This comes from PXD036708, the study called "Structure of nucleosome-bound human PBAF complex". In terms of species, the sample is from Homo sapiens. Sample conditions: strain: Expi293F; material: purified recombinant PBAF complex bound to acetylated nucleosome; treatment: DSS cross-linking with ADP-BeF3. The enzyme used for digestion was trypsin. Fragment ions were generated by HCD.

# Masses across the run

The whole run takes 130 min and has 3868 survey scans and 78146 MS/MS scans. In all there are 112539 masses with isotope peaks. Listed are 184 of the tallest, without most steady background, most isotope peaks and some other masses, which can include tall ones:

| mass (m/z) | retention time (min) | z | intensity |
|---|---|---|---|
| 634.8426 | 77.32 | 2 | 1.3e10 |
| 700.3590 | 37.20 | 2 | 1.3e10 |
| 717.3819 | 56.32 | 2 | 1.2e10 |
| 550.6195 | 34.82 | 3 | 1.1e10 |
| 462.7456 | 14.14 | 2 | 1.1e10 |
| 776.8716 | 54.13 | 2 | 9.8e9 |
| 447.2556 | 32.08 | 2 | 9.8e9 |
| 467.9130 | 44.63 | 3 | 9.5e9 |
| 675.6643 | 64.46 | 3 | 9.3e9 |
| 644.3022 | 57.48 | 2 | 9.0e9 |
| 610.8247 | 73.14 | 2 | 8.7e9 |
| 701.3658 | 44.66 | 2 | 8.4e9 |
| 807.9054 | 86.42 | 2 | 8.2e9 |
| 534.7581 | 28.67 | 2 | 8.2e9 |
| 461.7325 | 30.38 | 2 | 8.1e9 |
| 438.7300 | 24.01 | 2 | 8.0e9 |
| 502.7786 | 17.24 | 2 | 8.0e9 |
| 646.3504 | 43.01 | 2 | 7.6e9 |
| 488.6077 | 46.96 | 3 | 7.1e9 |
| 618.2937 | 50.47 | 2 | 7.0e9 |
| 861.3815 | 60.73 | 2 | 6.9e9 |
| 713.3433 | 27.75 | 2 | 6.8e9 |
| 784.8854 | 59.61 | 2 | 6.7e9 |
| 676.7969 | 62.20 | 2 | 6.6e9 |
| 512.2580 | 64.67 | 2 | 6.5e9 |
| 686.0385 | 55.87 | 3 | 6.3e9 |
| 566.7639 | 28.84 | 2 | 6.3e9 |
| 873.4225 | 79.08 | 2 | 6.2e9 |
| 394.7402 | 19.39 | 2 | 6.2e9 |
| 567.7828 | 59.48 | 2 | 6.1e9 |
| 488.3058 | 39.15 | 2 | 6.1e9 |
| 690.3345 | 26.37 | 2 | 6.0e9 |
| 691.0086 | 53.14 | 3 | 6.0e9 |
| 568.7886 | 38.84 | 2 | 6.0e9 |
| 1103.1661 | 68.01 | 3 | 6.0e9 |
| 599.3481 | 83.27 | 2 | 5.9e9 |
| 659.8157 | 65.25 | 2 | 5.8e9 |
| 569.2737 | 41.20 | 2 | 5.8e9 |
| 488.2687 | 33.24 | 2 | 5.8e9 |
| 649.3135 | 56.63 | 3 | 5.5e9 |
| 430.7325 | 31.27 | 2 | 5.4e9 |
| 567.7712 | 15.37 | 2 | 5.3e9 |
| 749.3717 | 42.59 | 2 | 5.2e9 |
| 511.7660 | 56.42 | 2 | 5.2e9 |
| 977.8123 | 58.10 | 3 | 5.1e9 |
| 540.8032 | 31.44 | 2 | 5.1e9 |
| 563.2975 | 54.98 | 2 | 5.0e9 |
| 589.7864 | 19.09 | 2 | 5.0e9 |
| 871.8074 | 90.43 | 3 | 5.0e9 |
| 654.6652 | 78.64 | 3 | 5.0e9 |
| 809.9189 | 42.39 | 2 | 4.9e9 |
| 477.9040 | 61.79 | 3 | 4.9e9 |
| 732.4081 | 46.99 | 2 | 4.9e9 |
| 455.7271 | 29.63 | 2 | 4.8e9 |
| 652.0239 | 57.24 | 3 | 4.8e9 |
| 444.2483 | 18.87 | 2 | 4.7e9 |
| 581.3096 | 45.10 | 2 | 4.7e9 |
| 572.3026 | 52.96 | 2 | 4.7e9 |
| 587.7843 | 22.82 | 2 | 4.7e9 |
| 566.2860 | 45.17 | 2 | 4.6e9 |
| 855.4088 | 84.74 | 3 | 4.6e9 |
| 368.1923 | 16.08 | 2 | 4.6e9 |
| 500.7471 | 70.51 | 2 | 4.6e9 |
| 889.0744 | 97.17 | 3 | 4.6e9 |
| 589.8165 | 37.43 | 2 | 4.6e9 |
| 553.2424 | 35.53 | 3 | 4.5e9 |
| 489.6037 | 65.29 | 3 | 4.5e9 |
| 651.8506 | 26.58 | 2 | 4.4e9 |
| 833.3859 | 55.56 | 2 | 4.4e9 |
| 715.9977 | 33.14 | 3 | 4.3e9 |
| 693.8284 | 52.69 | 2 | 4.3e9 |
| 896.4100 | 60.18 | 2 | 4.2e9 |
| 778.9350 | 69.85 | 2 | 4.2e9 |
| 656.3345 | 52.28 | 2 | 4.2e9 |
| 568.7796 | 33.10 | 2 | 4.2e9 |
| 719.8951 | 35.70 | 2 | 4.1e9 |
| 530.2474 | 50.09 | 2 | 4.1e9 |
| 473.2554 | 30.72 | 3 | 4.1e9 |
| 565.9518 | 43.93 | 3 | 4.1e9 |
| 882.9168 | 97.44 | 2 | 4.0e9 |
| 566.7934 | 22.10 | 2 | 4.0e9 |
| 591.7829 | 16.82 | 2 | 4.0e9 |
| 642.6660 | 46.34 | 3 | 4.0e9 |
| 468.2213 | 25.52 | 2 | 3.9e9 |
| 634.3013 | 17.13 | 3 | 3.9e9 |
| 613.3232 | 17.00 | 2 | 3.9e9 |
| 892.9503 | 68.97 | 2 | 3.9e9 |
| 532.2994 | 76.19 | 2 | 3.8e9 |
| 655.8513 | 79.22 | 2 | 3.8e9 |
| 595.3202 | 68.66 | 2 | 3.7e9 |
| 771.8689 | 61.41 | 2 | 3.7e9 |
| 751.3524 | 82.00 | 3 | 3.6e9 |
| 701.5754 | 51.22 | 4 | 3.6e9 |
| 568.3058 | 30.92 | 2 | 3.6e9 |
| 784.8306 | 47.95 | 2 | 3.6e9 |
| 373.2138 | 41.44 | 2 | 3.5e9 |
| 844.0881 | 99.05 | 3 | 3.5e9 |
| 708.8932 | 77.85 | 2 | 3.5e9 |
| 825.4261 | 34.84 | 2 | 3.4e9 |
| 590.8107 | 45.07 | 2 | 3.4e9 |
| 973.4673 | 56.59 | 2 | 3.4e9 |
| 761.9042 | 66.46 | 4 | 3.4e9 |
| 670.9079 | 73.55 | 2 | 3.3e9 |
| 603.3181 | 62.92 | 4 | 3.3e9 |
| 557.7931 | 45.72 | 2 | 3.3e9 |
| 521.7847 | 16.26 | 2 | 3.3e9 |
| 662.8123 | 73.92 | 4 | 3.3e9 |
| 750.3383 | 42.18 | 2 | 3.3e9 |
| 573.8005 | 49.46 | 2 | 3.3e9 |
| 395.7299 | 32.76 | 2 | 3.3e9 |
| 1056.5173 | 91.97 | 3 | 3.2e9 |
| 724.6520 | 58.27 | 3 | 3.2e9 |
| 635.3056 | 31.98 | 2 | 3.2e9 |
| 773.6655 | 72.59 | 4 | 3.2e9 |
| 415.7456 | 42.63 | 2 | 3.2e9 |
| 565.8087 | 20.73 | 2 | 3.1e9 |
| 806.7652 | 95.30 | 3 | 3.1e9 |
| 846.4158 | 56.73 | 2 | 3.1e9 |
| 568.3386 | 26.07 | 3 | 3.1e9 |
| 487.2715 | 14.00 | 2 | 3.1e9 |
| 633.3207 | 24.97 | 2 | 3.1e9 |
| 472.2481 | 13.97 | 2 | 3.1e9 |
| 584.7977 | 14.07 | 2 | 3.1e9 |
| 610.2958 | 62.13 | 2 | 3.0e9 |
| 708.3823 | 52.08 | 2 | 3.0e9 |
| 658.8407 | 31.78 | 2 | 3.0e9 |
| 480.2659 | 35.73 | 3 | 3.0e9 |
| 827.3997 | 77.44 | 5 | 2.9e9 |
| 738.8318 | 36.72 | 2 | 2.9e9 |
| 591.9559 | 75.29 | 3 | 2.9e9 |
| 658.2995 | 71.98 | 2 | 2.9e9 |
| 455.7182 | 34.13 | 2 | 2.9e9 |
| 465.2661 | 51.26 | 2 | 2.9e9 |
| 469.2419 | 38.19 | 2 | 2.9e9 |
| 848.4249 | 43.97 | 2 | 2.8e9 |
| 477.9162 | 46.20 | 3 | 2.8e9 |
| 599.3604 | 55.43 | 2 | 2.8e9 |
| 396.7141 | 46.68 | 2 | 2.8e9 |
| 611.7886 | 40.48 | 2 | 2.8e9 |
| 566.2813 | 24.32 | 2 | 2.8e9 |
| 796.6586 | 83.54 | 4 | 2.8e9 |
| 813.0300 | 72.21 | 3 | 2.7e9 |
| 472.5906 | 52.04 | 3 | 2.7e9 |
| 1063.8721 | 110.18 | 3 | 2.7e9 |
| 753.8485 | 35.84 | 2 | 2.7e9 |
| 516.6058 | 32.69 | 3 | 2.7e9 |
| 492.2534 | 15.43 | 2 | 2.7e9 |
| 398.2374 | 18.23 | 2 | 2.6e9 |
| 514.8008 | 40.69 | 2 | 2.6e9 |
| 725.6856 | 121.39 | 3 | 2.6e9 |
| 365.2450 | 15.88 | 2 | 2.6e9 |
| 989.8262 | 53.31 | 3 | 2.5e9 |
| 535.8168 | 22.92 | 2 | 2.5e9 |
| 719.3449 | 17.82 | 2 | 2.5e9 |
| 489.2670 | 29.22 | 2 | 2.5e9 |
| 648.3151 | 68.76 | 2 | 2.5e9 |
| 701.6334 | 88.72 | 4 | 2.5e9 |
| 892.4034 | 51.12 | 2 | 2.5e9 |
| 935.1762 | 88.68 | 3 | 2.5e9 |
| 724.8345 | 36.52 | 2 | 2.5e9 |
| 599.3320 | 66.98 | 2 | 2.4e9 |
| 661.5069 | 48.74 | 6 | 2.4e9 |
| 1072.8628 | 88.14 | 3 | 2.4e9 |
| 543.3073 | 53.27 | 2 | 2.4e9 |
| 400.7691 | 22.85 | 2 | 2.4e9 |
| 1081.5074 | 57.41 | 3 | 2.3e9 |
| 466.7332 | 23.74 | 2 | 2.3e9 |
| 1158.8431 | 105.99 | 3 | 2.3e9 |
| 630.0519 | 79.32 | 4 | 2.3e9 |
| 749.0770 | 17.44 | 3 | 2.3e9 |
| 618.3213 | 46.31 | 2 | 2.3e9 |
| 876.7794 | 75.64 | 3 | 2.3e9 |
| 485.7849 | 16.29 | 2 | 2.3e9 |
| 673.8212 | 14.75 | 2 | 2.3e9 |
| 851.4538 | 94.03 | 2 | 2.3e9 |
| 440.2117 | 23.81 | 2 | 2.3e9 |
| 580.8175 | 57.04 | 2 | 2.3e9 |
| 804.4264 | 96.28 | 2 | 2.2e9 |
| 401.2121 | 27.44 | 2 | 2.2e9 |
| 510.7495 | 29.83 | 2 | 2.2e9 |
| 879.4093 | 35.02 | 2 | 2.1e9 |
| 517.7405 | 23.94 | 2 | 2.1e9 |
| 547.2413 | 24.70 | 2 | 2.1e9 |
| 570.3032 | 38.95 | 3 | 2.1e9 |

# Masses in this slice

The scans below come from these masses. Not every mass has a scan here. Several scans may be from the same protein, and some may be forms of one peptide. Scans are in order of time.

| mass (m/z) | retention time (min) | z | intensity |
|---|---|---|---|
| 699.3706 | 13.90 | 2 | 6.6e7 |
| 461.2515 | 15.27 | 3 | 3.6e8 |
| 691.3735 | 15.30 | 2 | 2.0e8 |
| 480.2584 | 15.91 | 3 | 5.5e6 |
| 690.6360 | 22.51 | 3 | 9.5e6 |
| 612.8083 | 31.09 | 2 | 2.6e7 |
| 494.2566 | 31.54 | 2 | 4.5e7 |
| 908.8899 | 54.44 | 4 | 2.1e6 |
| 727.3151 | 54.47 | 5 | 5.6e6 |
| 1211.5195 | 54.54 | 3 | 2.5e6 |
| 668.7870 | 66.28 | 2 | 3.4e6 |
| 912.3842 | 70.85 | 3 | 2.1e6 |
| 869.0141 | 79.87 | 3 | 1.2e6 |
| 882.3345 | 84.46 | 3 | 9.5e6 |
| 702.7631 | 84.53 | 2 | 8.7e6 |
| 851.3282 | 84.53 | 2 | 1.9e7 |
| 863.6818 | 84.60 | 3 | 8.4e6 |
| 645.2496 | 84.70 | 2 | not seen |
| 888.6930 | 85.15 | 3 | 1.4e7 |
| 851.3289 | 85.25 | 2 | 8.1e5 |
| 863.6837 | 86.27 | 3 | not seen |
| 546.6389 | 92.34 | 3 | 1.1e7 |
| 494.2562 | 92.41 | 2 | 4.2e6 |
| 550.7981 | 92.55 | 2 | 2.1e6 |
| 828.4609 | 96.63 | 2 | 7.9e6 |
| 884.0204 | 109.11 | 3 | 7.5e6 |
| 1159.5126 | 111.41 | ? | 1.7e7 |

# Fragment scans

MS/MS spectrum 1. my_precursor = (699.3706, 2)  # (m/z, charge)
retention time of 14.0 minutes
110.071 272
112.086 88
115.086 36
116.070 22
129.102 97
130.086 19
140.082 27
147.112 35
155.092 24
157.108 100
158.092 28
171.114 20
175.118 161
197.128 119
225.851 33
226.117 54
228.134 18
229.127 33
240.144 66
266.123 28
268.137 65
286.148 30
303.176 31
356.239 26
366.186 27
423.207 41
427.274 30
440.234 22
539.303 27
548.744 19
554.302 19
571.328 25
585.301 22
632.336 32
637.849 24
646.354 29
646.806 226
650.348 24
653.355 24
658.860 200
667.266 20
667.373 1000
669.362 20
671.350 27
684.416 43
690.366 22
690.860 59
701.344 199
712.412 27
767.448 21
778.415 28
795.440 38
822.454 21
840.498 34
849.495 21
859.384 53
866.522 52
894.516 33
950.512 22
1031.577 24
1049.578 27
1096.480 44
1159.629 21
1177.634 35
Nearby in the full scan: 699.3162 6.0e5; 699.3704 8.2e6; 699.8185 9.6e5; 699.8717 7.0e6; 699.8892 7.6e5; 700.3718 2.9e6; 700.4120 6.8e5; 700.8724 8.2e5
Annotated peaks: imm. H 110.071, imm. R-NH3 112.086, y1-H2O 157.108, y1-NH3 158.092, y1 175.118, b2-NH3 268.137, y2-NH3 286.148, y2 303.176, a3 356.239, y3-NH3 423.207, y3 440.234, y4 539.303, prec-CH4SO^2 667.373, a6 684.416, prec-H2O^2 690.366, prec-NH3^2 690.860, b6 712.412, b7-CH4SO 795.440, y7-CH4SO 822.454, b8-CH4SO 894.516, y8-CH4SO 950.512, b9-CH4SO 1031.577, y9-CH4SO 1049.578, b10-CH4SO 1159.629, y10-CH4SO 1177.634
Proposed peptide: RQVQSLM(ox)VHQR
Confidence: high, 99%
Protein: SWI/SNF-related matrix-associated actin-dependent regulator of chromatin subfamily E member 1 (SMARCE1, Q969G3)

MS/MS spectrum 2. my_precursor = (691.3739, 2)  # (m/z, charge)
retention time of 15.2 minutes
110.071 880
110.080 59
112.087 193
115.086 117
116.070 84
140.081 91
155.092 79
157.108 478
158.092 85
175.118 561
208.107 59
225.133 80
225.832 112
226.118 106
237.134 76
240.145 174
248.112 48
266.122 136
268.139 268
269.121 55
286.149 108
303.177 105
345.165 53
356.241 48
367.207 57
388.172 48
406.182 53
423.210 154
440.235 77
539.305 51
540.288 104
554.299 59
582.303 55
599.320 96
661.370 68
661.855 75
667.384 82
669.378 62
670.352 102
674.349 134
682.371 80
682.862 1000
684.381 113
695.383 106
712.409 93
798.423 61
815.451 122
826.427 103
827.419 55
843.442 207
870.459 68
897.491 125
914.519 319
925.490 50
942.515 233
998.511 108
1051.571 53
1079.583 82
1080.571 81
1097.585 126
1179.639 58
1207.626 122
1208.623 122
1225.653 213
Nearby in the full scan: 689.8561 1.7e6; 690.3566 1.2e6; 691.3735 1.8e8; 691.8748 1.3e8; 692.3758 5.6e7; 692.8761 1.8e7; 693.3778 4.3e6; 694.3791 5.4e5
Relative to scan 1, the neutral mass is about 15.99 Da lighter. The peaks in common include that scan's b6, y1, y2, y3 and y4.
Annotated peaks: imm. H 110.071, imm. R-NH3 112.087, y1-H2O 157.108, y1-NH3 158.092, y1 175.118, VH internal 237.134, HQ internal 266.122, b2-NH3 268.139, y2-NH3 286.149, y2 303.177, a3 356.241, b3-NH3 367.207, y3-NH3 423.210, y3 440.235, y4 539.305, b9^2 540.288, b5-NH3 582.303, b5 599.320, y5 670.352, prec-H2O^2 682.371, prec-NH3^2 682.862, b6-NH3 695.383, b6 712.409, a7 815.451, b7-NH3 826.427, b7 843.442, y7 870.459, a8 914.519, b8-NH3 925.490, b8 942.515, y8 998.511, b9 1079.583, y9-NH3 1080.571, y9 1097.585, a10 1179.639, b10 1207.626, y10-NH3 1208.623, y10 1225.653
Proposed peptide: RQVQSLMVHQR
Confidence: high, 99%
Protein: SWI/SNF-related matrix-associated actin-dependent regulator of chromatin subfamily E member 1 (SMARCE1, Q969G3)

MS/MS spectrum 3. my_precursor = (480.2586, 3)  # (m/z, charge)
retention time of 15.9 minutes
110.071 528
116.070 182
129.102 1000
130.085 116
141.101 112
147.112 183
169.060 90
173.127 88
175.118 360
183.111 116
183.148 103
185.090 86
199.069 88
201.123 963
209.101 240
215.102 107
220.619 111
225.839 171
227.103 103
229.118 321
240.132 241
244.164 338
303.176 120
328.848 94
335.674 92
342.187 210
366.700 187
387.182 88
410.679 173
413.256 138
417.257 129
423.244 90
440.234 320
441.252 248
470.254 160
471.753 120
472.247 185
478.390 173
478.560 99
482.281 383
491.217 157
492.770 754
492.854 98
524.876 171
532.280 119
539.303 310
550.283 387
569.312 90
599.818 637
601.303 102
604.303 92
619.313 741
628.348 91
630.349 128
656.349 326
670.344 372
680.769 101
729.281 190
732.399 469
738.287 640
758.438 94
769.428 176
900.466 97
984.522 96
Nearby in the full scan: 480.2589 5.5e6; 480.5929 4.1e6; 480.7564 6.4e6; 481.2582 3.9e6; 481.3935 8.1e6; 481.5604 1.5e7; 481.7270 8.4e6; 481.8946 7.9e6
Annotated peaks: imm. H 110.071, y1 175.118, y3^2 220.619, y2 303.176, y5^2 335.674, b2 342.187, a3 413.256, b3-H2O 423.244, y3 440.234, b3 441.252, y4 539.303, b4 569.312, a5 628.348, b5 656.349, y5 670.344, b6 769.428, b7 900.466
Proposed peptide: (cam)-RQVQSLMVHQR
Confidence: low, 45%
Also possible: something unlisted [low, 55%]
Protein: SWI/SNF-related matrix-associated actin-dependent regulator of chromatin subfamily E member 1 (SMARCE1, Q969G3), if the peptide is right

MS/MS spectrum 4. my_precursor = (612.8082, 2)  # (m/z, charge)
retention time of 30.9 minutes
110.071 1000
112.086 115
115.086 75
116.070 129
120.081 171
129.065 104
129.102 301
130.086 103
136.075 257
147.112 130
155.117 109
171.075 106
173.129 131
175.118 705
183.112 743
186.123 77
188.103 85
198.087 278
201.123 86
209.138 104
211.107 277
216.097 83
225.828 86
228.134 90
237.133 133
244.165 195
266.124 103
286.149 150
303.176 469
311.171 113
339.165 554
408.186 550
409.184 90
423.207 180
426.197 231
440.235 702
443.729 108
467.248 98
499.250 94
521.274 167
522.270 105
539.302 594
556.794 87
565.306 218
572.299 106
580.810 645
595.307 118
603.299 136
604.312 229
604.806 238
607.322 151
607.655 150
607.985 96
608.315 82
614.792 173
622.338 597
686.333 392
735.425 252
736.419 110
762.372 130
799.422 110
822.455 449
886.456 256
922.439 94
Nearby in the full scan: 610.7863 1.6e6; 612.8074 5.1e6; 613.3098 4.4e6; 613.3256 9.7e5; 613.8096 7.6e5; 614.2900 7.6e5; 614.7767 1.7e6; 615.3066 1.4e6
Compared with scan 1, the neutral mass is about 173.12 Da lighter. Shared peaks include that scan's y1, y2, y3 and y4.
Annotated peaks: imm. H 110.071, imm. R-NH3 112.086, SL-CO internal 173.129, y1 175.118, a2 183.112, QS-CO internal 188.103, QS-H2O internal 198.087, SL internal 201.123, VH-CO internal 209.138, b2 211.107, QS internal 216.097, VQ internal 228.134, VH internal 237.133, HQ internal 266.124, y2-NH3 286.149, y2 303.176, a3 311.171, b3 339.165, b4-H2O 408.186, y3-NH3 423.207, b4 426.197, y3 440.235, y7^2 443.729, y8-NH3^2 499.250, b5-H2O 521.274, y4 539.302, prec-CH4SO^2 580.810, y5-CH4SO 622.338, y5 686.333, y6-CH4SO 735.425, y6 799.422, y7-CH4SO 822.455, y7 886.456, b8 922.439
Proposed peptide: (pyro)-QVQSLM(ox)VHQR
Confidence: high, 99%
Protein: SWI/SNF-related matrix-associated actin-dependent regulator of chromatin subfamily E member 1 (SMARCE1, Q969G3)

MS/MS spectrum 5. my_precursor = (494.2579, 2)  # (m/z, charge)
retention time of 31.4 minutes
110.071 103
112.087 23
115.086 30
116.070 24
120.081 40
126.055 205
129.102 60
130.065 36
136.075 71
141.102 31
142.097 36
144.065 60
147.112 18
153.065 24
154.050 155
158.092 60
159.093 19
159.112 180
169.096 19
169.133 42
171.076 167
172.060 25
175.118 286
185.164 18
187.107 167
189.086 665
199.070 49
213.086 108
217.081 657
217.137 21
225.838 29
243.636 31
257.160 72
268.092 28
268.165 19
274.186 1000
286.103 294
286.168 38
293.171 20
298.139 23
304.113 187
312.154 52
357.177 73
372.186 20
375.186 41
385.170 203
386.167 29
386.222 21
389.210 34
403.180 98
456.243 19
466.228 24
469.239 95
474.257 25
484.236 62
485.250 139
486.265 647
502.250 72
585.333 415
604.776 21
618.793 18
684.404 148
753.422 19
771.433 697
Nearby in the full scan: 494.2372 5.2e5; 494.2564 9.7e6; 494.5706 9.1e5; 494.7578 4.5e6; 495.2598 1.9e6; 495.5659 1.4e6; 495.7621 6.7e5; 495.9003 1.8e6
Annotated peaks: imm. R-NH3 112.087, y1-NH3 158.092, y1-NH3 M+1 159.093, SV-CO internal 159.112, SV-H2O internal 169.096, y1 175.118, SV internal 187.107, a2 189.086, b2-H2O 199.070, PD internal 213.086, b2 217.081, y4^2 243.636, y2-NH3 257.160, y2 274.186, b3-H2O 286.103, y5^2 293.171, b3 304.113, VPD internal 312.154, y3-NH3 372.186, a4 375.186, b4-H2O 385.170, y7^2 386.222, y3 389.210, b4 403.180, y4-NH3 469.239, a5 474.257, b5-H2O 484.236, prec-H2O^2 485.250, y4 486.265, b5 502.250, y5 585.333, y6 684.404, y7-H2O 753.422, y7 771.433
Proposed peptide: SESVVPDVR
Confidence: high, 99%
Protein: SWI/SNF-related matrix-associated actin-dependent regulator of chromatin subfamily E member 1 (SMARCE1, Q969G3)

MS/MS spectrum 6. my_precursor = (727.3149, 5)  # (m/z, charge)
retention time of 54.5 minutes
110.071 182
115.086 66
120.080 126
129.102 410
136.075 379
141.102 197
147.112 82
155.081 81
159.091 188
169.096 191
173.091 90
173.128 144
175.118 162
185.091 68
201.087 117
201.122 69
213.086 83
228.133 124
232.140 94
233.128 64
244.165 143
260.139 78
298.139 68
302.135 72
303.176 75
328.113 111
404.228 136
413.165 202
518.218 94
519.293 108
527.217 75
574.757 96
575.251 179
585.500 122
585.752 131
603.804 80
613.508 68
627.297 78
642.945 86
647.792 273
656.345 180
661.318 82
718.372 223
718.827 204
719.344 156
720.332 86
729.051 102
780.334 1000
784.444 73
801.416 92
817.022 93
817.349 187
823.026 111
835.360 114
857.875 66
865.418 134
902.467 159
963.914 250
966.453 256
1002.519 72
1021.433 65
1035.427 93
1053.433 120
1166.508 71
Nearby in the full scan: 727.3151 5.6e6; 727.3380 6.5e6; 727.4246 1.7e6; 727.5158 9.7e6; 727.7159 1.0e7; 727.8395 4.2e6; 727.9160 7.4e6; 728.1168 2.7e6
Annotated peaks: imm. H 110.071, imm. F 120.080, imm. Y 136.075, PA-CO internal 141.102, TA-H2O internal 155.081, PA internal 169.096, TA internal 173.091, SI-CO internal 173.128, y1 175.118, DP-CO internal 185.091, AE internal 201.087, SI internal 201.122, DP internal 213.086, PAE internal 298.139, DPD internal 328.113, PAED internal 413.165, b9-H2O^2 518.218, y5 519.293, b9^2 527.217, b10-H2O^2 574.757, b5 575.251, y11^2 603.804, y17^3 642.945, b11^2 647.792, y6 656.345, y12^2 661.318, y13^2 718.827, PYMSIQ internal 720.332, y21^3 780.334, y7 784.444, b7-H2O 817.349, y22^3 823.026, b7 835.360, y15^2 857.875, y17^2 963.914, y9 1002.519, y18^2 1021.433, b9-H2O 1035.427, b9 1053.433, b10 1166.508
Proposed peptide: MEKGEPYMSIQPAEDPDDYDDGFSMKHTATAR
Confidence: high, 99%
Protein: SWI/SNF-related matrix-associated actin-dependent regulator of chromatin subfamily E member 1 (SMARCE1, Q969G3)

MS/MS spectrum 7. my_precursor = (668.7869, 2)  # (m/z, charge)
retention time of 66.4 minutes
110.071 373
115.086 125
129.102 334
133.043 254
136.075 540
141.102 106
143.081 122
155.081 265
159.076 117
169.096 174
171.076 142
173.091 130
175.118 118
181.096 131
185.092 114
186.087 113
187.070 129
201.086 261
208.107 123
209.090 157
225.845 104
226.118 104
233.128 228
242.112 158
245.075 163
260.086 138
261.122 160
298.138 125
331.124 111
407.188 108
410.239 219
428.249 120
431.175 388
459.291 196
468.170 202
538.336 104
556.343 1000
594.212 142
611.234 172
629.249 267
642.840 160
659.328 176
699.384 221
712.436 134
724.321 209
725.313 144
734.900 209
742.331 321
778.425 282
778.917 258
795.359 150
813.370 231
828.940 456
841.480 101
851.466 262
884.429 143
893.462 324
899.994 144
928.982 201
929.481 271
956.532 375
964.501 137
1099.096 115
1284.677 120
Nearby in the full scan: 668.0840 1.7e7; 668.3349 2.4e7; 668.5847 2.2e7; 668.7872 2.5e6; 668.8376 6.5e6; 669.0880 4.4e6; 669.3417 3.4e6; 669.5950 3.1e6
Annotated peaks: imm. Y 136.075, a2 159.076, b2 187.070, y2-H2O 245.075, y4 431.175, y7-NH3 742.331
Proposed peptide: GEPYMSIQPAED
Confidence: low, 40%
Also possible: something unlisted [low, 60%]
Protein: SWI/SNF-related matrix-associated actin-dependent regulator of chromatin subfamily E member 1 (SMARCE1, Q969G3), if the peptide is right

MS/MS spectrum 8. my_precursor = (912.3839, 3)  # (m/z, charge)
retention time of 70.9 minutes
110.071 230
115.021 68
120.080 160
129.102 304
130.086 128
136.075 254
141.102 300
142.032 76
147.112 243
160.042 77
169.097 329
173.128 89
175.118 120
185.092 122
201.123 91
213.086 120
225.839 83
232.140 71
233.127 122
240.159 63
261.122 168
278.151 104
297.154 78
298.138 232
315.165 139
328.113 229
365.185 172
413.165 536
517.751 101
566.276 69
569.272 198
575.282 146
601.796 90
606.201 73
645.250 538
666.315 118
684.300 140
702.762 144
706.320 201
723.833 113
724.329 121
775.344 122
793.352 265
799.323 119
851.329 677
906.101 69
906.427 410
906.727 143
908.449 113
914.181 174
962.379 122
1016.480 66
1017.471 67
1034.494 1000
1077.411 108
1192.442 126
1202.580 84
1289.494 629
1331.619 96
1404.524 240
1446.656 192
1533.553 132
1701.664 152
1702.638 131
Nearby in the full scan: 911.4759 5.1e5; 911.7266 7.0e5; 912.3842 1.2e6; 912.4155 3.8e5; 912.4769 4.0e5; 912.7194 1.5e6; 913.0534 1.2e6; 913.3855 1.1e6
Annotated peaks: imm. F 120.080, y1-H2O 129.102, y1-NH3 130.086, imm. Y 136.075, y1 147.112, b2-NH3 169.097, SI-CO internal 173.128, DP-CO internal 185.092, SI internal 201.123, DP internal 213.086, y2-NH3 261.122, y2 278.151, b3-H2O 297.154, b3-NH3 298.138, b3 315.165, DPD internal 328.113, y3 365.185, PAED internal 413.165, b9^2 517.751, b10^2 566.276, y5 569.272, b5 575.282, b11^2 601.796, PDDYD internal 606.201, y11^2 645.250, b12^2 666.315, y6 684.300, y12^2 702.762, b6 706.320, b13^2 723.833, b13^2 M+1 724.329, b7-H2O 775.344, b7 793.352, y7 799.323, y15^2 851.329, b8 906.427, y8 962.379, b9-H2O 1016.480, b9-NH3 1017.471, b9 1034.494, y9 1077.411, y10 1192.442, b11 1202.580, y11 1289.494, b12 1331.619, y12 1404.524, b13 1446.656, y13 1533.553, y15 1701.664
Proposed peptide: KGEPYMSIQPAEDPDDYDDGFSMK
Confidence: high, 99%
Protein: SWI/SNF-related matrix-associated actin-dependent regulator of chromatin subfamily E member 1 (SMARCE1, Q969G3)

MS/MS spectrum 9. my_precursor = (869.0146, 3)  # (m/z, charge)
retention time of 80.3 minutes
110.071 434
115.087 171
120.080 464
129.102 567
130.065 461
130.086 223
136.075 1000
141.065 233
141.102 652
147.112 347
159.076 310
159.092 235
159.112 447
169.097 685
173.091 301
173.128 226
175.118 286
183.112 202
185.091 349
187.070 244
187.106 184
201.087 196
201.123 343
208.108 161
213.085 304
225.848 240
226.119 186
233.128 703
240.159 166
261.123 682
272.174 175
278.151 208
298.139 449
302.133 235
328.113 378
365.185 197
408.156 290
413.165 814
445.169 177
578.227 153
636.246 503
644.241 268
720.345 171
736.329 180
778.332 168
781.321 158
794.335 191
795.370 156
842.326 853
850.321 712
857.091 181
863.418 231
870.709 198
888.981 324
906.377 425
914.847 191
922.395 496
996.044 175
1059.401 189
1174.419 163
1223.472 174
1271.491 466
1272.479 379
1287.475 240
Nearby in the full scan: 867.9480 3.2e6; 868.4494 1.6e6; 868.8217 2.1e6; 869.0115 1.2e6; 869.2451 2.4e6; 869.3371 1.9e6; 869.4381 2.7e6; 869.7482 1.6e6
Annotated peaks: imm. F 120.080, y1-H2O 129.102, y1-NH3 130.086, imm. Y 136.075, y1 147.112, a2 159.076, b2 187.070, y2-NH3 261.123, y2 278.151, PAE internal 298.139, DPD internal 328.113, y3 365.185, PYM(ox) internal 408.156, PAED internal 413.165, y11^2 636.246, PYM(ox)SIQ internal 736.329, y7 781.321, b7 794.335, y15^2 842.326, b8 922.395, y9 1059.401, y10 1174.419, y11 1271.491
Proposed peptide: GEPYM(ox)SIQPAEDPDDYD(-h2o)DGFSMK
Confidence: very low, 15%
Also possible: GEPYM(ox)SIQPAEDPDDYDD(-h2o)GFSMK [very low, 15%]; something unlisted [medium, 70%]
The peaks do not settle the modification site.
Protein: SWI/SNF-related matrix-associated actin-dependent regulator of chromatin subfamily E member 1 (SMARCE1, Q969G3), if the peptide is right

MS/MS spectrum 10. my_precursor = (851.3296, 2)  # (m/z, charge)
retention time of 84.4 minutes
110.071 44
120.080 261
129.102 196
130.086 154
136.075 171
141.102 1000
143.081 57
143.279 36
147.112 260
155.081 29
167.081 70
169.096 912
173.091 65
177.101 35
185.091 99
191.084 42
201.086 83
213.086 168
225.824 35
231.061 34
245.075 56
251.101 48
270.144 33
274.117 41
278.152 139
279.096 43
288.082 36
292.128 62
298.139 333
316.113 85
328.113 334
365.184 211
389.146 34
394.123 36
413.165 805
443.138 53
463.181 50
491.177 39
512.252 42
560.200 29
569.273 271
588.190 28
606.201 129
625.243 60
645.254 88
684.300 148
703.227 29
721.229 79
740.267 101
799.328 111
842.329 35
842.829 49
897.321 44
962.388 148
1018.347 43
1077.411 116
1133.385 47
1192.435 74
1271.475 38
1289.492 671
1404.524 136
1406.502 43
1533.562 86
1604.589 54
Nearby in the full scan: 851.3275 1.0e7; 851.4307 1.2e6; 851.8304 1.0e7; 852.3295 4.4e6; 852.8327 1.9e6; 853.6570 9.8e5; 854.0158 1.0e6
Relative to scan 8, this peptide measures about 1033.49 Da lighter. Shared peaks include scan 8's y7, y8, y9, y10, y11, y11^2, y12 and y13. Moved by the same mass: that scan's b11 to 169.096 (b2 here), b12 to 298.139 (b3 here), b13 to 413.165 (b4 here).
Annotated peaks: imm. F 120.080, y1-H2O 129.102, y1-NH3 130.086, imm. Y 136.075, a2 141.102, y1 147.112, b2 169.096, AE-CO internal 173.091, DP-CO internal 185.091, AE internal 201.086, DP internal 213.086, DD internal 231.061, ED internal 245.075, DY-CO internal 251.101, a3 270.144, GFS-H2O internal 274.117, y2 278.152, DY internal 279.096, DDG internal 288.082, GFS internal 292.128, b3 298.139, AED internal 316.113, DPD internal 328.113, y3 365.184, DDY internal 394.123, b4 413.165, DPDD internal 443.138, PDDY internal 491.177, y4 512.252, y5 569.273, PDDYD internal 606.201, b6 625.243, y11^2 645.254, y6 684.300, PDDYDD internal 721.229, b7 740.267, y7 799.328, prec-H2O^2 842.329, prec-H2O^2 M+1 842.829, y8 962.388, y9 1077.411, b10 1133.385, y10 1192.435, y11-H2O 1271.475, y11 1289.492, y12 1404.524, b13-H2O 1406.502, y13 1533.562, y14 1604.589
Proposed peptide: PAEDPDDYDDGFSMK
Confidence: high, 99%
Protein: SWI/SNF-related matrix-associated actin-dependent regulator of chromatin subfamily E member 1 (SMARCE1, Q969G3)

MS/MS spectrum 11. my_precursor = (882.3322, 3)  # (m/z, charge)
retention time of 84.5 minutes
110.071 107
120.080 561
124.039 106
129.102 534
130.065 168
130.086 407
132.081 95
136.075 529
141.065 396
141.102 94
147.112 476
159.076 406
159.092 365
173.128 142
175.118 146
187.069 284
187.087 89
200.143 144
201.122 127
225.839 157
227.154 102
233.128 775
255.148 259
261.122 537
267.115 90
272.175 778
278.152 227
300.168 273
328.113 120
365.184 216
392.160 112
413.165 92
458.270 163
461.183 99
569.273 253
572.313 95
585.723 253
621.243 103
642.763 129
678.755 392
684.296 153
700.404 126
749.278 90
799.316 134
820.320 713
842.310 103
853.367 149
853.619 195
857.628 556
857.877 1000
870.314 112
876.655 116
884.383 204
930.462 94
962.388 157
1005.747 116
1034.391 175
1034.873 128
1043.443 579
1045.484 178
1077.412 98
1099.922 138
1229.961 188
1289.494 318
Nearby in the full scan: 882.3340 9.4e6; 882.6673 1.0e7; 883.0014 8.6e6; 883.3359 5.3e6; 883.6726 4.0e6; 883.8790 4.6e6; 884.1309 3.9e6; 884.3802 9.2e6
Compared with scan 8, this peptide measures about 90.16 Da lighter. Recurring here: that scan's y2, y3, y5, y6, y7, y8, y9 and y11.
Annotated peaks: imm. F 120.080, y1-H2O 129.102, y1-NH3 130.086, imm. Y 136.075, y1 147.112, a2 159.076, b2 187.069, y2-NH3 261.122, y2 278.152, DPD internal 328.113, y3 365.184, PYM internal 392.160, y5 569.273, y6 684.296, y7 799.316, y15^2 870.314, prec-NH3^3 876.655, y8 962.388, y18^2 1034.391, y9 1077.412, y19^2 1099.922, y21^2 1229.961, y11 1289.494
Proposed peptide: GEPYMSIQPAEDPDDYDDGFSMK with a calcium ion in place of two protons (+37.947 Da); the site is not settled
Confidence: fairly high, 90%
Protein: SWI/SNF-related matrix-associated actin-dependent regulator of chromatin subfamily E member 1 (SMARCE1, Q969G3)

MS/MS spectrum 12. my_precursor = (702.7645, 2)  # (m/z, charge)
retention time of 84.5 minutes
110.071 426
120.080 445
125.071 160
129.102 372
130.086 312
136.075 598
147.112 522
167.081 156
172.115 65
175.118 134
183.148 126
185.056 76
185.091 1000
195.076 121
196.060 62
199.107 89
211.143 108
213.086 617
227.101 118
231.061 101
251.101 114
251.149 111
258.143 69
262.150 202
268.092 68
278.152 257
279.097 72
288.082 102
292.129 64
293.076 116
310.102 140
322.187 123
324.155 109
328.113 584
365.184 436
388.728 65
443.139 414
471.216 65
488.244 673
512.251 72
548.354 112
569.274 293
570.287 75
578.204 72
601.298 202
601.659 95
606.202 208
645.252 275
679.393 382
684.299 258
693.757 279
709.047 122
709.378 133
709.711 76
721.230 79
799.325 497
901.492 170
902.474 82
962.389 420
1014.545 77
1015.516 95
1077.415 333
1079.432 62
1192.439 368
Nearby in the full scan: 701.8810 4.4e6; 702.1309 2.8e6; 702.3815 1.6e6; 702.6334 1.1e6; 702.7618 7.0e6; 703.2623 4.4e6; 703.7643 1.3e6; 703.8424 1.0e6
Compared with scan 10, the neutral mass is about 297.13 Da lighter. The two peak together, so the shorter may have broken off the longer in the ion source. Shared peaks include scan 10's y4, y5, y6, y7, y8, y9, y10 and y11^2. Moved by the same mass: that scan's b6 to 328.113 (b3 here), b7 to 443.139 (b4 here).
Annotated peaks: imm. F 120.080, y1-H2O 129.102, y1-NH3 130.086, imm. Y 136.075, y1 147.112, a2 185.091, b2-H2O 195.076, b2 213.086, DD internal 231.061, DY-CO internal 251.101, y2 278.152, DY internal 279.097, DDG internal 288.082, GFS internal 292.129, b3-H2O 310.102, b3 328.113, y3 365.184, b4 443.139, y4 512.251, y5 569.274, a5 578.204, b5 606.202, y11^2 645.252, y6 684.299, prec-H2O^2 693.757, b6 721.230, y7 799.325, y8 962.389, y9 1077.415, y10 1192.439
Proposed peptide: DPDDYDDGFSMK
Confidence: high, 99%
Protein: SWI/SNF-related matrix-associated actin-dependent regulator of chromatin subfamily E member 1 (SMARCE1, Q969G3)

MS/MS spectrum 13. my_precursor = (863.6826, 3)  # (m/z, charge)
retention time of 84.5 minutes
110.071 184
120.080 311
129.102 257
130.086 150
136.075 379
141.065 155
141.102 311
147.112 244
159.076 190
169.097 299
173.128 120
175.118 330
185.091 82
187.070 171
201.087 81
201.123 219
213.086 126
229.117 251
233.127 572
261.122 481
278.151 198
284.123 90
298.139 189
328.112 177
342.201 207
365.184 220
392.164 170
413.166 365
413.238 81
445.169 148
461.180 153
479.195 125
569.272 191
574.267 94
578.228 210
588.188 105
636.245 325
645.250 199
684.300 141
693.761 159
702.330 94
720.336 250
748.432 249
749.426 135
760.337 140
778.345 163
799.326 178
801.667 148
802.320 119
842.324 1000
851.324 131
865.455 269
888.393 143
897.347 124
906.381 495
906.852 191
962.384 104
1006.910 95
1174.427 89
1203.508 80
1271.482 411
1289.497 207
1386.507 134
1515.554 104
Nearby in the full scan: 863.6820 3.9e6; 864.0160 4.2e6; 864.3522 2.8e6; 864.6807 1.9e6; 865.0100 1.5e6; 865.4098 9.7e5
Annotated peaks: -
Proposed peptide: unassigned

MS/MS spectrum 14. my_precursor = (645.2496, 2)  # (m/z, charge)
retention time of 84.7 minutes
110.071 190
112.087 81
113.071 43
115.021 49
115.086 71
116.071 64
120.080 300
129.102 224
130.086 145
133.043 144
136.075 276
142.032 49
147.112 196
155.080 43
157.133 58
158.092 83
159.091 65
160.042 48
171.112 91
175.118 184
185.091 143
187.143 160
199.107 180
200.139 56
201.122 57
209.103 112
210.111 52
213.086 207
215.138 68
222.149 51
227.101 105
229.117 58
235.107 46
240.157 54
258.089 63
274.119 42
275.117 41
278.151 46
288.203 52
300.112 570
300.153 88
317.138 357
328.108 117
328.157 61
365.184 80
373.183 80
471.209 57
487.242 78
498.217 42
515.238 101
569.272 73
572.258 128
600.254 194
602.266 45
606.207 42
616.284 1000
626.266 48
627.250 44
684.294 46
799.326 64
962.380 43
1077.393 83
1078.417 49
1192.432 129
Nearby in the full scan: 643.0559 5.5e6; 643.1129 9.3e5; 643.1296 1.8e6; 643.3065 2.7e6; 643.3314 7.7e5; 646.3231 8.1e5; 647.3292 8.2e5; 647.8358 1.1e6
Against scan 12, the neutral mass is about 115.03 Da lighter. Recurring here: that scan's y1, y2, y3, y5, y6, y7, y8 and y10. Shifted by that mass: scan 12's b3 to 213.086 (b2 here), b4 to 328.108 (b3 here), b6 to 606.207 (b5 here).
Annotated peaks: imm. F 120.080, y1-H2O 129.102, y1-NH3 130.086, imm. Y 136.075, y1 147.112, a2 185.091, b2 213.086, y2 278.151, a3 300.112, b3 328.108, y3 365.184, y5 569.272, b5 606.207, y6 684.294, y7 799.326, y8 962.380, y10 1192.432
Proposed peptide: PDDYDDGFSMK
Confidence: high, 99%
Protein: SWI/SNF-related matrix-associated actin-dependent regulator of chromatin subfamily E member 1 (SMARCE1, Q969G3)

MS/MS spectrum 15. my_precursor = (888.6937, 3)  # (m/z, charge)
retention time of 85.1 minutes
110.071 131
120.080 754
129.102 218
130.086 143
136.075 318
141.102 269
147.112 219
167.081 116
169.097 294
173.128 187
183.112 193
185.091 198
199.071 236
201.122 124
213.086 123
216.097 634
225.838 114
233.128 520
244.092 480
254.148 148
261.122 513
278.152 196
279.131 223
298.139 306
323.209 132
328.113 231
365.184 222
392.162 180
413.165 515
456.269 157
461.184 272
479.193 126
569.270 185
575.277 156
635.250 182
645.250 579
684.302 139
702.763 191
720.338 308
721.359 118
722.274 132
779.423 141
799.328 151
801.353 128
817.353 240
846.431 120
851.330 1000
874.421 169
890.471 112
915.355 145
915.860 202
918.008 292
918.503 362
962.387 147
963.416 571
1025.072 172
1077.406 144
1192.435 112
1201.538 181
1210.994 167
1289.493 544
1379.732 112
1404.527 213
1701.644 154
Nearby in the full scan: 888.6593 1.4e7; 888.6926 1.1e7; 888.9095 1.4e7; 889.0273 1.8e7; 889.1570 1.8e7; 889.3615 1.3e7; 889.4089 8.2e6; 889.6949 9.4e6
Annotated peaks: imm. F 120.080, y1-H2O 129.102, y1-NH3 130.086, imm. Y 136.075, PA-CO internal 141.102, y1 147.112, PA internal 169.097, SI-CO internal 173.128, SI-H2O internal 183.112, DP-CO internal 185.091, SI internal 201.122, DP internal 213.086, a2 216.097, b2 244.092, y2-NH3 261.122, y2 278.152, PAE internal 298.139, DPD internal 328.113, y3 365.184, PYM internal 392.162, PAED internal 413.165, PYMS internal 479.193, y5 569.270, b5 635.250, y11^2 645.250, y6 684.302, y12^2 702.763, PYMSIQ internal 720.338, b6 722.274, y7 799.328, b7-H2O 817.353, y15^2 851.330, y16^2 915.355, y16^2 M+1 915.860, y8 962.387, b8 963.416, y9 1077.406, y10 1192.435, y21^2 1210.994, y11 1289.493, y12 1404.527, y15 1701.644
Proposed peptide: (cam)-GEPYMSIQPAEDPDDYDDGFSMK
Confidence: low, 45%
Also possible: GE(cam)PYMSIQPAEDPDDYDDGFSMK [very low, 25%]; something unlisted [very low, 30%]
The peaks do not settle the modification site.
Protein: SWI/SNF-related matrix-associated actin-dependent regulator of chromatin subfamily E member 1 (SMARCE1, Q969G3), if the peptide is right

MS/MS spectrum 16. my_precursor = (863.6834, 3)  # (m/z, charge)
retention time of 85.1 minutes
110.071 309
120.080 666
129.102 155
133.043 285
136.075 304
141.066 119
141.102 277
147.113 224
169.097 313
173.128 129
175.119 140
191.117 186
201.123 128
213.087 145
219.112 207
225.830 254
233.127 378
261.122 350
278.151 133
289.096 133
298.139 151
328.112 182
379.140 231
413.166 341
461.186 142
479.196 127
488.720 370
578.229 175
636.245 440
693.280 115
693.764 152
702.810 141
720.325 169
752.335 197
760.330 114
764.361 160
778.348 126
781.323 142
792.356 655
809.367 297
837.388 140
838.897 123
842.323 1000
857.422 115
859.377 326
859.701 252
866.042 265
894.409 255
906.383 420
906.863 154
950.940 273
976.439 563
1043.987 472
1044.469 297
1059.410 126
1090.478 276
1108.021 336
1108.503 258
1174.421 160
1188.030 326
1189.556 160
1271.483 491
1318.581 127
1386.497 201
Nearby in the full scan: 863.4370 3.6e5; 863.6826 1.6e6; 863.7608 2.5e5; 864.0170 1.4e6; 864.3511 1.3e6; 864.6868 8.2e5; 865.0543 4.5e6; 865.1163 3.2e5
Annotated peaks: imm. F 120.080, y1-H2O 129.102, imm. Y 136.075, y1 147.113, y2-NH3 261.122, y2 278.151, PAE internal 298.139, DPD internal 328.112, PAED internal 413.166, PYMS internal 479.196, b5 578.229, y11^2 636.245, y12^2 693.764, b7-H2O 760.330, b7 778.348, y7 781.323, y15^2 842.323, y9 1059.410, y10 1174.421, y11 1271.483, b12 1318.581, y12 1386.497
Proposed peptide: GEPYMSIQPAEDPDDYDD(-h2o)GFSMK
Confidence: very low, 15%
Also possible: GEPYMSIQPAEDPDDYD(-h2o)DGFSMK [very low, 15%]; GEPYMSIQPAEDPDDYDDGFS(-h2o)MK [very low, 10%]; something unlisted [low, 60%]
The peaks do not settle the modification site.
Protein: SWI/SNF-related matrix-associated actin-dependent regulator of chromatin subfamily E member 1 (SMARCE1, Q969G3), if the peptide is right

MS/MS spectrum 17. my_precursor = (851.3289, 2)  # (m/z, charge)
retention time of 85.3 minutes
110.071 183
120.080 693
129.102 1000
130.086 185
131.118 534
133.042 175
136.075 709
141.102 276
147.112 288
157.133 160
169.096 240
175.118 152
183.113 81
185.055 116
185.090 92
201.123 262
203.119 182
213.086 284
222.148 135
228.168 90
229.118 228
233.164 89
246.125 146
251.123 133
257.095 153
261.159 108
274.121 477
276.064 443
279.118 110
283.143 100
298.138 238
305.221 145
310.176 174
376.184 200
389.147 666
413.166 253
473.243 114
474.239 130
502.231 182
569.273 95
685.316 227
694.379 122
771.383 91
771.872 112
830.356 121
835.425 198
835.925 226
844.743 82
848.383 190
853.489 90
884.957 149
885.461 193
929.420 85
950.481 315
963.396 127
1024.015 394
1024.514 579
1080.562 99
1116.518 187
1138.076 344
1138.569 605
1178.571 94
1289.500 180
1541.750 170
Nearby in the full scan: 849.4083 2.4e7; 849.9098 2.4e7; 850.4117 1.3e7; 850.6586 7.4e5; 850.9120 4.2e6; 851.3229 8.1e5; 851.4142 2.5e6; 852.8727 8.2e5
Same precursor as scan 10. The peaks in common include that scan's b2, b3, b4, y1, y5 and y11.
Annotated peaks: imm. F 120.080, y1-H2O 129.102, y1-NH3 130.086, imm. Y 136.075, a2 141.102, y1 147.112, b2 169.096, b3 298.138, b4 413.166, y5 569.273, y11 1289.500
Proposed peptide: PAEDPDDYDDGFSMK
Confidence: medium, 75%
Also possible: something unlisted [very low, 25%]
Protein: SWI/SNF-related matrix-associated actin-dependent regulator of chromatin subfamily E member 1 (SMARCE1, Q969G3), if the peptide is right

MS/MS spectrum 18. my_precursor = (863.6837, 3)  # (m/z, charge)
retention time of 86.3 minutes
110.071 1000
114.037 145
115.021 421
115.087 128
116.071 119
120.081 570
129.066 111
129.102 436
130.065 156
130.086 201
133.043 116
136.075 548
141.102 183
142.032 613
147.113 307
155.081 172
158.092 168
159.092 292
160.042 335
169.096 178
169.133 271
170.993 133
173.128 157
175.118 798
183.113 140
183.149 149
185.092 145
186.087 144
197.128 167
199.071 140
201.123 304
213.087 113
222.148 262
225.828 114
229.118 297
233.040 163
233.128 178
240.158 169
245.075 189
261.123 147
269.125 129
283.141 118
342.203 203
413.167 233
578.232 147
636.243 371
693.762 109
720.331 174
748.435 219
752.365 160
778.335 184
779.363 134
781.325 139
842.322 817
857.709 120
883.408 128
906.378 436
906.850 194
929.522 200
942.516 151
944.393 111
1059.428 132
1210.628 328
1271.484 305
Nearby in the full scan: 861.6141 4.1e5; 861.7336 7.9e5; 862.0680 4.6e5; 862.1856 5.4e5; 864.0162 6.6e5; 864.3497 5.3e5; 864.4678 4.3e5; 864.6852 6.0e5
Annotated peaks: imm. F 120.081, y1-H2O 129.102, y1-NH3 130.086, imm. Y 136.075, y1 147.113, y2-NH3 261.123, PAED internal 413.167, b5 578.232, y11^2 636.243, y12^2 693.762, b7 778.335, y7 781.325, y15^2 842.322, y8 944.393, y9 1059.428, y11 1271.484
Proposed peptide: GEPYMSIQPAEDPDDYDD(-h2o)GFSMK
Confidence: very low, 15%
Also possible: GEPYMSIQPAEDPDDYD(-h2o)DGFSMK [very low, 15%]; GEPYMSIQPAEDPDDYDDGFS(-h2o)MK [very low, 10%]; something unlisted [low, 60%]
The peaks do not settle the modification site.
Protein: SWI/SNF-related matrix-associated actin-dependent regulator of chromatin subfamily E member 1 (SMARCE1, Q969G3), if the peptide is right

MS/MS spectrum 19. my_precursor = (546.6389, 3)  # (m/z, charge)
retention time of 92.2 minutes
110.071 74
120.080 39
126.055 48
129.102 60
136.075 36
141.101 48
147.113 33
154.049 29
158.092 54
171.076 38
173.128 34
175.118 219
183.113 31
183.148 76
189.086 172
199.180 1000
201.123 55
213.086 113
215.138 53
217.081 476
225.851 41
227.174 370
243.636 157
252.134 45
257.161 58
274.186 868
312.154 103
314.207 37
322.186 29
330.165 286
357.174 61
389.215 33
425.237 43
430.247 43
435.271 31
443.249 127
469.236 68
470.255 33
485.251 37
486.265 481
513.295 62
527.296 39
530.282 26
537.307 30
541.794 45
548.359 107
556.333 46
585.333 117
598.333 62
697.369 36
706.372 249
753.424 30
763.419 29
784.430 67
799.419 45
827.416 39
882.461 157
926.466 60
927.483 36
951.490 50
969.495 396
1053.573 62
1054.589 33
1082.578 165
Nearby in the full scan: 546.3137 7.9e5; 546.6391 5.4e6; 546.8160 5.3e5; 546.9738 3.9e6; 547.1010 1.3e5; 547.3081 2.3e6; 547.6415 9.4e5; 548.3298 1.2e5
Against scan 5, the neutral mass is about 650.39 Da heavier. Shared peaks include that scan's y1, y2, y3, y4, y4^2 and y5. Moved by the same mass: scan 5's b4 to 1053.573 (b10 here).
Annotated peaks: y1-NH3 158.092, IS-CO internal 173.128, y1 175.118, IS-H2O internal 183.113, SE-CO internal 189.086, a2 199.180, IS internal 201.123, PD internal 213.086, SE internal 217.081, b2 227.174, y4^2 243.636, y2-NH3 257.161, y2 274.186, VPD internal 312.154, b3 314.207, ISE internal 330.165, y3 389.215, b4-H2O 425.237, b4 443.249, y4-NH3 469.236, y9^2 485.251, y4 486.265, y10^2 541.794, b5 556.333, y5 585.333, y11^2 598.333, y13-H2O^2 697.369, y13^2 706.372, y7 753.424, y8 882.461, y9-H2O 951.490, y9 969.495, b10 1053.573, y10 1082.578
Proposed peptide: LISEILSES(-h2o)VVPDVR
Confidence: medium, 70%
Also possible: LISEILSE(-h2o)SVVPDVR [very low, 15%]; something unlisted [very low, 15%]
The peaks do not settle the modification site.
Protein: SWI/SNF-related matrix-associated actin-dependent regulator of chromatin subfamily E member 1 (SMARCE1, Q969G3)

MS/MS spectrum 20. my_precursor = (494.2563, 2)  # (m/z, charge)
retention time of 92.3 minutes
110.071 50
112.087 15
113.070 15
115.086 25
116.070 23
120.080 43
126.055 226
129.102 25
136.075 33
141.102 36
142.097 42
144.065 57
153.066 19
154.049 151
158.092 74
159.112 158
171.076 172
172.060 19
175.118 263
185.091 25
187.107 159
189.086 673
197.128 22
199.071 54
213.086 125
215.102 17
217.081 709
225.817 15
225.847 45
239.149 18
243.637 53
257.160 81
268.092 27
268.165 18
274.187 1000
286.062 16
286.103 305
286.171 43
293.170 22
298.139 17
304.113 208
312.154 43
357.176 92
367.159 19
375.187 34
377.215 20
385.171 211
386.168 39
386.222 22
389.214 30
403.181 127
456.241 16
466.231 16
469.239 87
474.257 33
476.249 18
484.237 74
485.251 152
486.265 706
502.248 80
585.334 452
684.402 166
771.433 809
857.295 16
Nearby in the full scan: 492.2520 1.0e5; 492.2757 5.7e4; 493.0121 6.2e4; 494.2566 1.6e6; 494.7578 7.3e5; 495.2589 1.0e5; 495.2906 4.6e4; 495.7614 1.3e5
Same precursor as scan 5, but 61 min later. Shared peaks include scan 5's y3, y4, y4^2, y5, y5^2, y6, y7 and y7^2.
Annotated peaks: imm. R-NH3 112.087, y1-NH3 158.092, SV-CO internal 159.112, y1 175.118, PD-CO internal 185.091, SV internal 187.107, a2 189.086, VP internal 197.128, b2-H2O 199.071, PD internal 213.086, DV internal 215.102, b2 217.081, y4^2 243.637, y2-NH3 257.160, y2 274.187, b3-H2O 286.103, y5^2 293.170, b3 304.113, VPD internal 312.154, a4 375.187, y7-H2O^2 377.215, b4-H2O 385.171, y7^2 386.222, y3 389.214, b4 403.181, y4-NH3 469.239, a5 474.257, b5-H2O 484.237, prec-H2O^2 485.251, y4 486.265, b5 502.248, y5 585.334, y6 684.402, y7 771.433
Proposed peptide: SESVVPDVR
Confidence: high, 99%
Protein: SWI/SNF-related matrix-associated actin-dependent regulator of chromatin subfamily E member 1 (SMARCE1, Q969G3)

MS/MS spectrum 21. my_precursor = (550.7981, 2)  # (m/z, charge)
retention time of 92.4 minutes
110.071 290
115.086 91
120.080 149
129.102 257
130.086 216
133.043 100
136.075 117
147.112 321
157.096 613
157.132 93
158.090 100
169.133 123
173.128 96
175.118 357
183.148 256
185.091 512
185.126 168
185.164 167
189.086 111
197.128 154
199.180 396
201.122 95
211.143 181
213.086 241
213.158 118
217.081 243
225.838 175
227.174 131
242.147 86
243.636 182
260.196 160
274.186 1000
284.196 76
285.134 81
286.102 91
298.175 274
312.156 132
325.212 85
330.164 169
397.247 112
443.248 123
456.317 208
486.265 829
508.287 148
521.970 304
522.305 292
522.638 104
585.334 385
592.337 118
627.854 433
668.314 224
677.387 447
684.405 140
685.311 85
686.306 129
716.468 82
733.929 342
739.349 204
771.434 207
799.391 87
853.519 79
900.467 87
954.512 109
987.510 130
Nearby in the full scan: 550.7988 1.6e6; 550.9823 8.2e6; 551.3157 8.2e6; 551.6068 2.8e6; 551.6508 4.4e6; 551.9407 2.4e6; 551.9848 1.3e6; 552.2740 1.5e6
Relative to scan 5, this peptide measures about 113.08 Da heavier. Recurring here: that scan's y1, y2, y4, y5, y6 and y7. Moved by the same mass: that scan's b2 to 330.164 (b3 here).
Annotated peaks: y1-NH3 158.090, a2 173.128, y1 175.118, b2 201.122, y2 274.186, b3-H2O 312.156, b3 330.164, y4 486.265, y5 585.334, y6 684.405, y7 771.434, y8 900.467, y9 987.510
Proposed peptide: LSESVVPDVR
Confidence: high, 99%
Protein: SWI/SNF-related matrix-associated actin-dependent regulator of chromatin subfamily E member 1 (SMARCE1, Q969G3)

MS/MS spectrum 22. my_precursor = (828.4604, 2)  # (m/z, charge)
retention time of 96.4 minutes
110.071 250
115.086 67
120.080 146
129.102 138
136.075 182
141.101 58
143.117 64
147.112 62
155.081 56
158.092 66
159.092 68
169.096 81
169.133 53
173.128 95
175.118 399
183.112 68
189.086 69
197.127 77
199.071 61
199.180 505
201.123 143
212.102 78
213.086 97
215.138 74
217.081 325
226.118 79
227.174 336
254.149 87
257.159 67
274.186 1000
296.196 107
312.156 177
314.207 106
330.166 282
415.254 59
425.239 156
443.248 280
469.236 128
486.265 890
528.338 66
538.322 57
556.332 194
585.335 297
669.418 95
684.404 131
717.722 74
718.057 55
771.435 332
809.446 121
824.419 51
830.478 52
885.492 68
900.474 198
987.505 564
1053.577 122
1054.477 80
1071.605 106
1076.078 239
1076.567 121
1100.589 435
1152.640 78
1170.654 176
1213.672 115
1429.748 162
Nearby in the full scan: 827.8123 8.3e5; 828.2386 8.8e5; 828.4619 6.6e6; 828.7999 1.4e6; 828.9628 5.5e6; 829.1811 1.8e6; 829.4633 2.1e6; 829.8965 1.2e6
Compared with scan 21, the neutral mass is about 555.32 Da heavier. Shared peaks include that scan's y1, y2, y4, y5, y6, y7, y8 and y9. Shifted by that mass: that scan's b3 to 885.492 (b8 here).
Annotated peaks: y1-NH3 158.092, VP-CO internal 169.133, IS-CO internal 173.128, y1 175.118, IS-H2O internal 183.112, SE-CO internal 189.086, VP internal 197.127, SE-H2O internal 199.071, a2 199.180, IS internal 201.123, PD internal 213.086, SE internal 217.081, b2 227.174, y2-NH3 257.159, y2 274.186, b3-H2O 296.196, VPD internal 312.156, b3 314.207, ISE internal 330.166, a4 415.254, b4-H2O 425.239, b4 443.248, y4-NH3 469.236, y4 486.265, a5 528.338, b5-H2O 538.322, b5 556.332, y5 585.335, b6 669.418, y6 684.404, y7 771.435, b8 885.492, y8 900.474, y9 987.505, b10-H2O 1053.577, y10 1100.589, b11-H2O 1152.640, b11 1170.654, y11 1213.672, y13 1429.748
Proposed peptide: LISEILSESVVPDVR
Confidence: high, 99%
Protein: SWI/SNF-related matrix-associated actin-dependent regulator of chromatin subfamily E member 1 (SMARCE1, Q969G3)

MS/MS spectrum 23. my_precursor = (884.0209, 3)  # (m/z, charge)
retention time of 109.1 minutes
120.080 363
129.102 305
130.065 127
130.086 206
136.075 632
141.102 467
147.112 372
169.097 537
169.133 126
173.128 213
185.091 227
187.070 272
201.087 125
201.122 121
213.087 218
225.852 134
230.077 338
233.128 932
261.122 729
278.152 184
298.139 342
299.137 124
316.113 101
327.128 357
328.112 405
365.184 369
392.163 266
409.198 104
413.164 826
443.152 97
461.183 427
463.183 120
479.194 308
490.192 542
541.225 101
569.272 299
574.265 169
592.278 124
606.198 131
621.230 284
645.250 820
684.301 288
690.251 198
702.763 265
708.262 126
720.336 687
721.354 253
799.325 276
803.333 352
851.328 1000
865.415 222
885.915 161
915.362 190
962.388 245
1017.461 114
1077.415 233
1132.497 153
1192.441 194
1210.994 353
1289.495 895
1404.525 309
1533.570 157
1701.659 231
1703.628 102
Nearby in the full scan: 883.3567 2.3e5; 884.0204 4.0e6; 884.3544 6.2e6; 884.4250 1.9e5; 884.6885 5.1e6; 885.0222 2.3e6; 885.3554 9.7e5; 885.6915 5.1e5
Compared with scan 11, this peptide measures about 5.07 Da heavier. The peaks in common include that scan's y2, y3, y5, y6, y7, y8, y9 and y11.
Annotated peaks: imm. F 120.080, y1-H2O 129.102, y1-NH3 130.086, imm. Y 136.075, PA-CO internal 141.102, y1 147.112, PA internal 169.097, SI-CO internal 173.128, DP-CO internal 185.091, AE internal 201.087, SI internal 201.122, DP internal 213.087, b2 230.077, y2-NH3 261.122, y2 278.152, PAE internal 298.139, a3 299.137, AED internal 316.113, b3 327.128, DPD internal 328.112, y3 365.184, PYM internal 392.163, PAED internal 413.164, PYMS internal 479.194, b4 490.192, y5 569.272, PYMSI internal 592.278, PDDYD internal 606.198, b5 621.230, y11^2 645.250, y6 684.301, b6-H2O 690.251, y12^2 702.763, b6 708.262, PYMSIQ internal 720.336, y7 799.325, b7-H2O 803.333, y15^2 851.328, y16^2 915.362, y8 962.388, y9 1077.415, y10 1192.441, y21^2 1210.994, y11 1289.495, y12 1404.525, y13 1533.570, y15 1701.659
Proposed peptide: (carb)-GEPYMSIQPAEDPDDYDDGFSMK
Confidence: fairly high, 90%
Protein: SWI/SNF-related matrix-associated actin-dependent regulator of chromatin subfamily E member 1 (SMARCE1, Q969G3)

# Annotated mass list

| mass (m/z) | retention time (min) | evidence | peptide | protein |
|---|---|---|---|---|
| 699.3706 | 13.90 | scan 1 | RQVQSLM(ox)VHQR | SMARCE1 |
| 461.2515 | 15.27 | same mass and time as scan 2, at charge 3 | RQVQSLMVHQR | SMARCE1 |
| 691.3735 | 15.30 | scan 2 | RQVQSLMVHQR | SMARCE1 |
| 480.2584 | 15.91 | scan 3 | (cam)-RQVQSLMVHQR (only a guess) | SMARCE1, if the peptide is right |
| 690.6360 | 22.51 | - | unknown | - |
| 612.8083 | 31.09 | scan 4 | (pyro)-QVQSLM(ox)VHQR | SMARCE1 |
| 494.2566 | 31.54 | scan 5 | SESVVPDVR | SMARCE1 |
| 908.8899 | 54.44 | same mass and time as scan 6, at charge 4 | MEKGEPYMSIQPAEDPDDYDDGFSMKHTATAR | SMARCE1 |
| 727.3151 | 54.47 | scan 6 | MEKGEPYMSIQPAEDPDDYDDGFSMKHTATAR | SMARCE1 |
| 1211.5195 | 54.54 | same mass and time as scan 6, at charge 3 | MEKGEPYMSIQPAEDPDDYDDGFSMKHTATAR | SMARCE1 |
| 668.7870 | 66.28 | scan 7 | GEPYMSIQPAED (only a guess) | SMARCE1, if the peptide is right |
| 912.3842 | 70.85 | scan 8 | KGEPYMSIQPAEDPDDYDDGFSMK | SMARCE1 |
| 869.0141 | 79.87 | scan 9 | GEPYM(ox)SIQPAEDPDDYD(-h2o)DGFSMK (only a guess) | SMARCE1, if the peptide is right |
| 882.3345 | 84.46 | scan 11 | GEPYMSIQPAEDPDDYDDGFSMK and a calcium ion in place of two protons (+37.947 Da), position not fixed by the fragments | SMARCE1 |
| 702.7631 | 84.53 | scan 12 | DPDDYDDGFSMK | SMARCE1 |
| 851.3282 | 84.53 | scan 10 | PAEDPDDYDDGFSMK | SMARCE1 |
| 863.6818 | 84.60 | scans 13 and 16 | GEPYMSIQPAEDPDDYDD(-h2o)GFSMK (only a guess) | SMARCE1, if the peptide is right |
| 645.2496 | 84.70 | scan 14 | PDDYDDGFSMK | SMARCE1 |
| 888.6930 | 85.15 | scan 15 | (cam)-GEPYMSIQPAEDPDDYDDGFSMK (only a guess) | SMARCE1, if the peptide is right |
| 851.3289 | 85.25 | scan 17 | PAEDPDDYDDGFSMK (uncertain) | SMARCE1, if the peptide is right |
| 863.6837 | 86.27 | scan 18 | GEPYMSIQPAEDPDDYDD(-h2o)GFSMK (only a guess) | SMARCE1, if the peptide is right |
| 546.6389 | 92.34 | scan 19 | LISEILSES(-h2o)VVPDVR (site uncertain) | SMARCE1 |
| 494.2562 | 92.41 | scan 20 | SESVVPDVR | SMARCE1 |
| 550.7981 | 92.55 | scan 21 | LSESVVPDVR | SMARCE1 |
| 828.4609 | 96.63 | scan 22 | LISEILSESVVPDVR | SMARCE1 |
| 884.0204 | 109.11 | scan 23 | (carb)-GEPYMSIQPAEDPDDYDDGFSMK | SMARCE1 |
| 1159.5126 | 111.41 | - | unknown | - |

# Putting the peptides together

- Scans 1, 2, 4, 5, 6, 8, 10, 11, 12, 14, 19, 20, 21, 22 and 23: 11 peptides of SWI/SNF-related matrix-associated actin-dependent regulator of chromatin subfamily E member 1 (SMARCE1, Q969G3). These scans cover residues 164-195, 202-216 and 229-239 of its 411 residues. Scans 3, 7, 9, 15, 16, 17 and 18 may belong here too.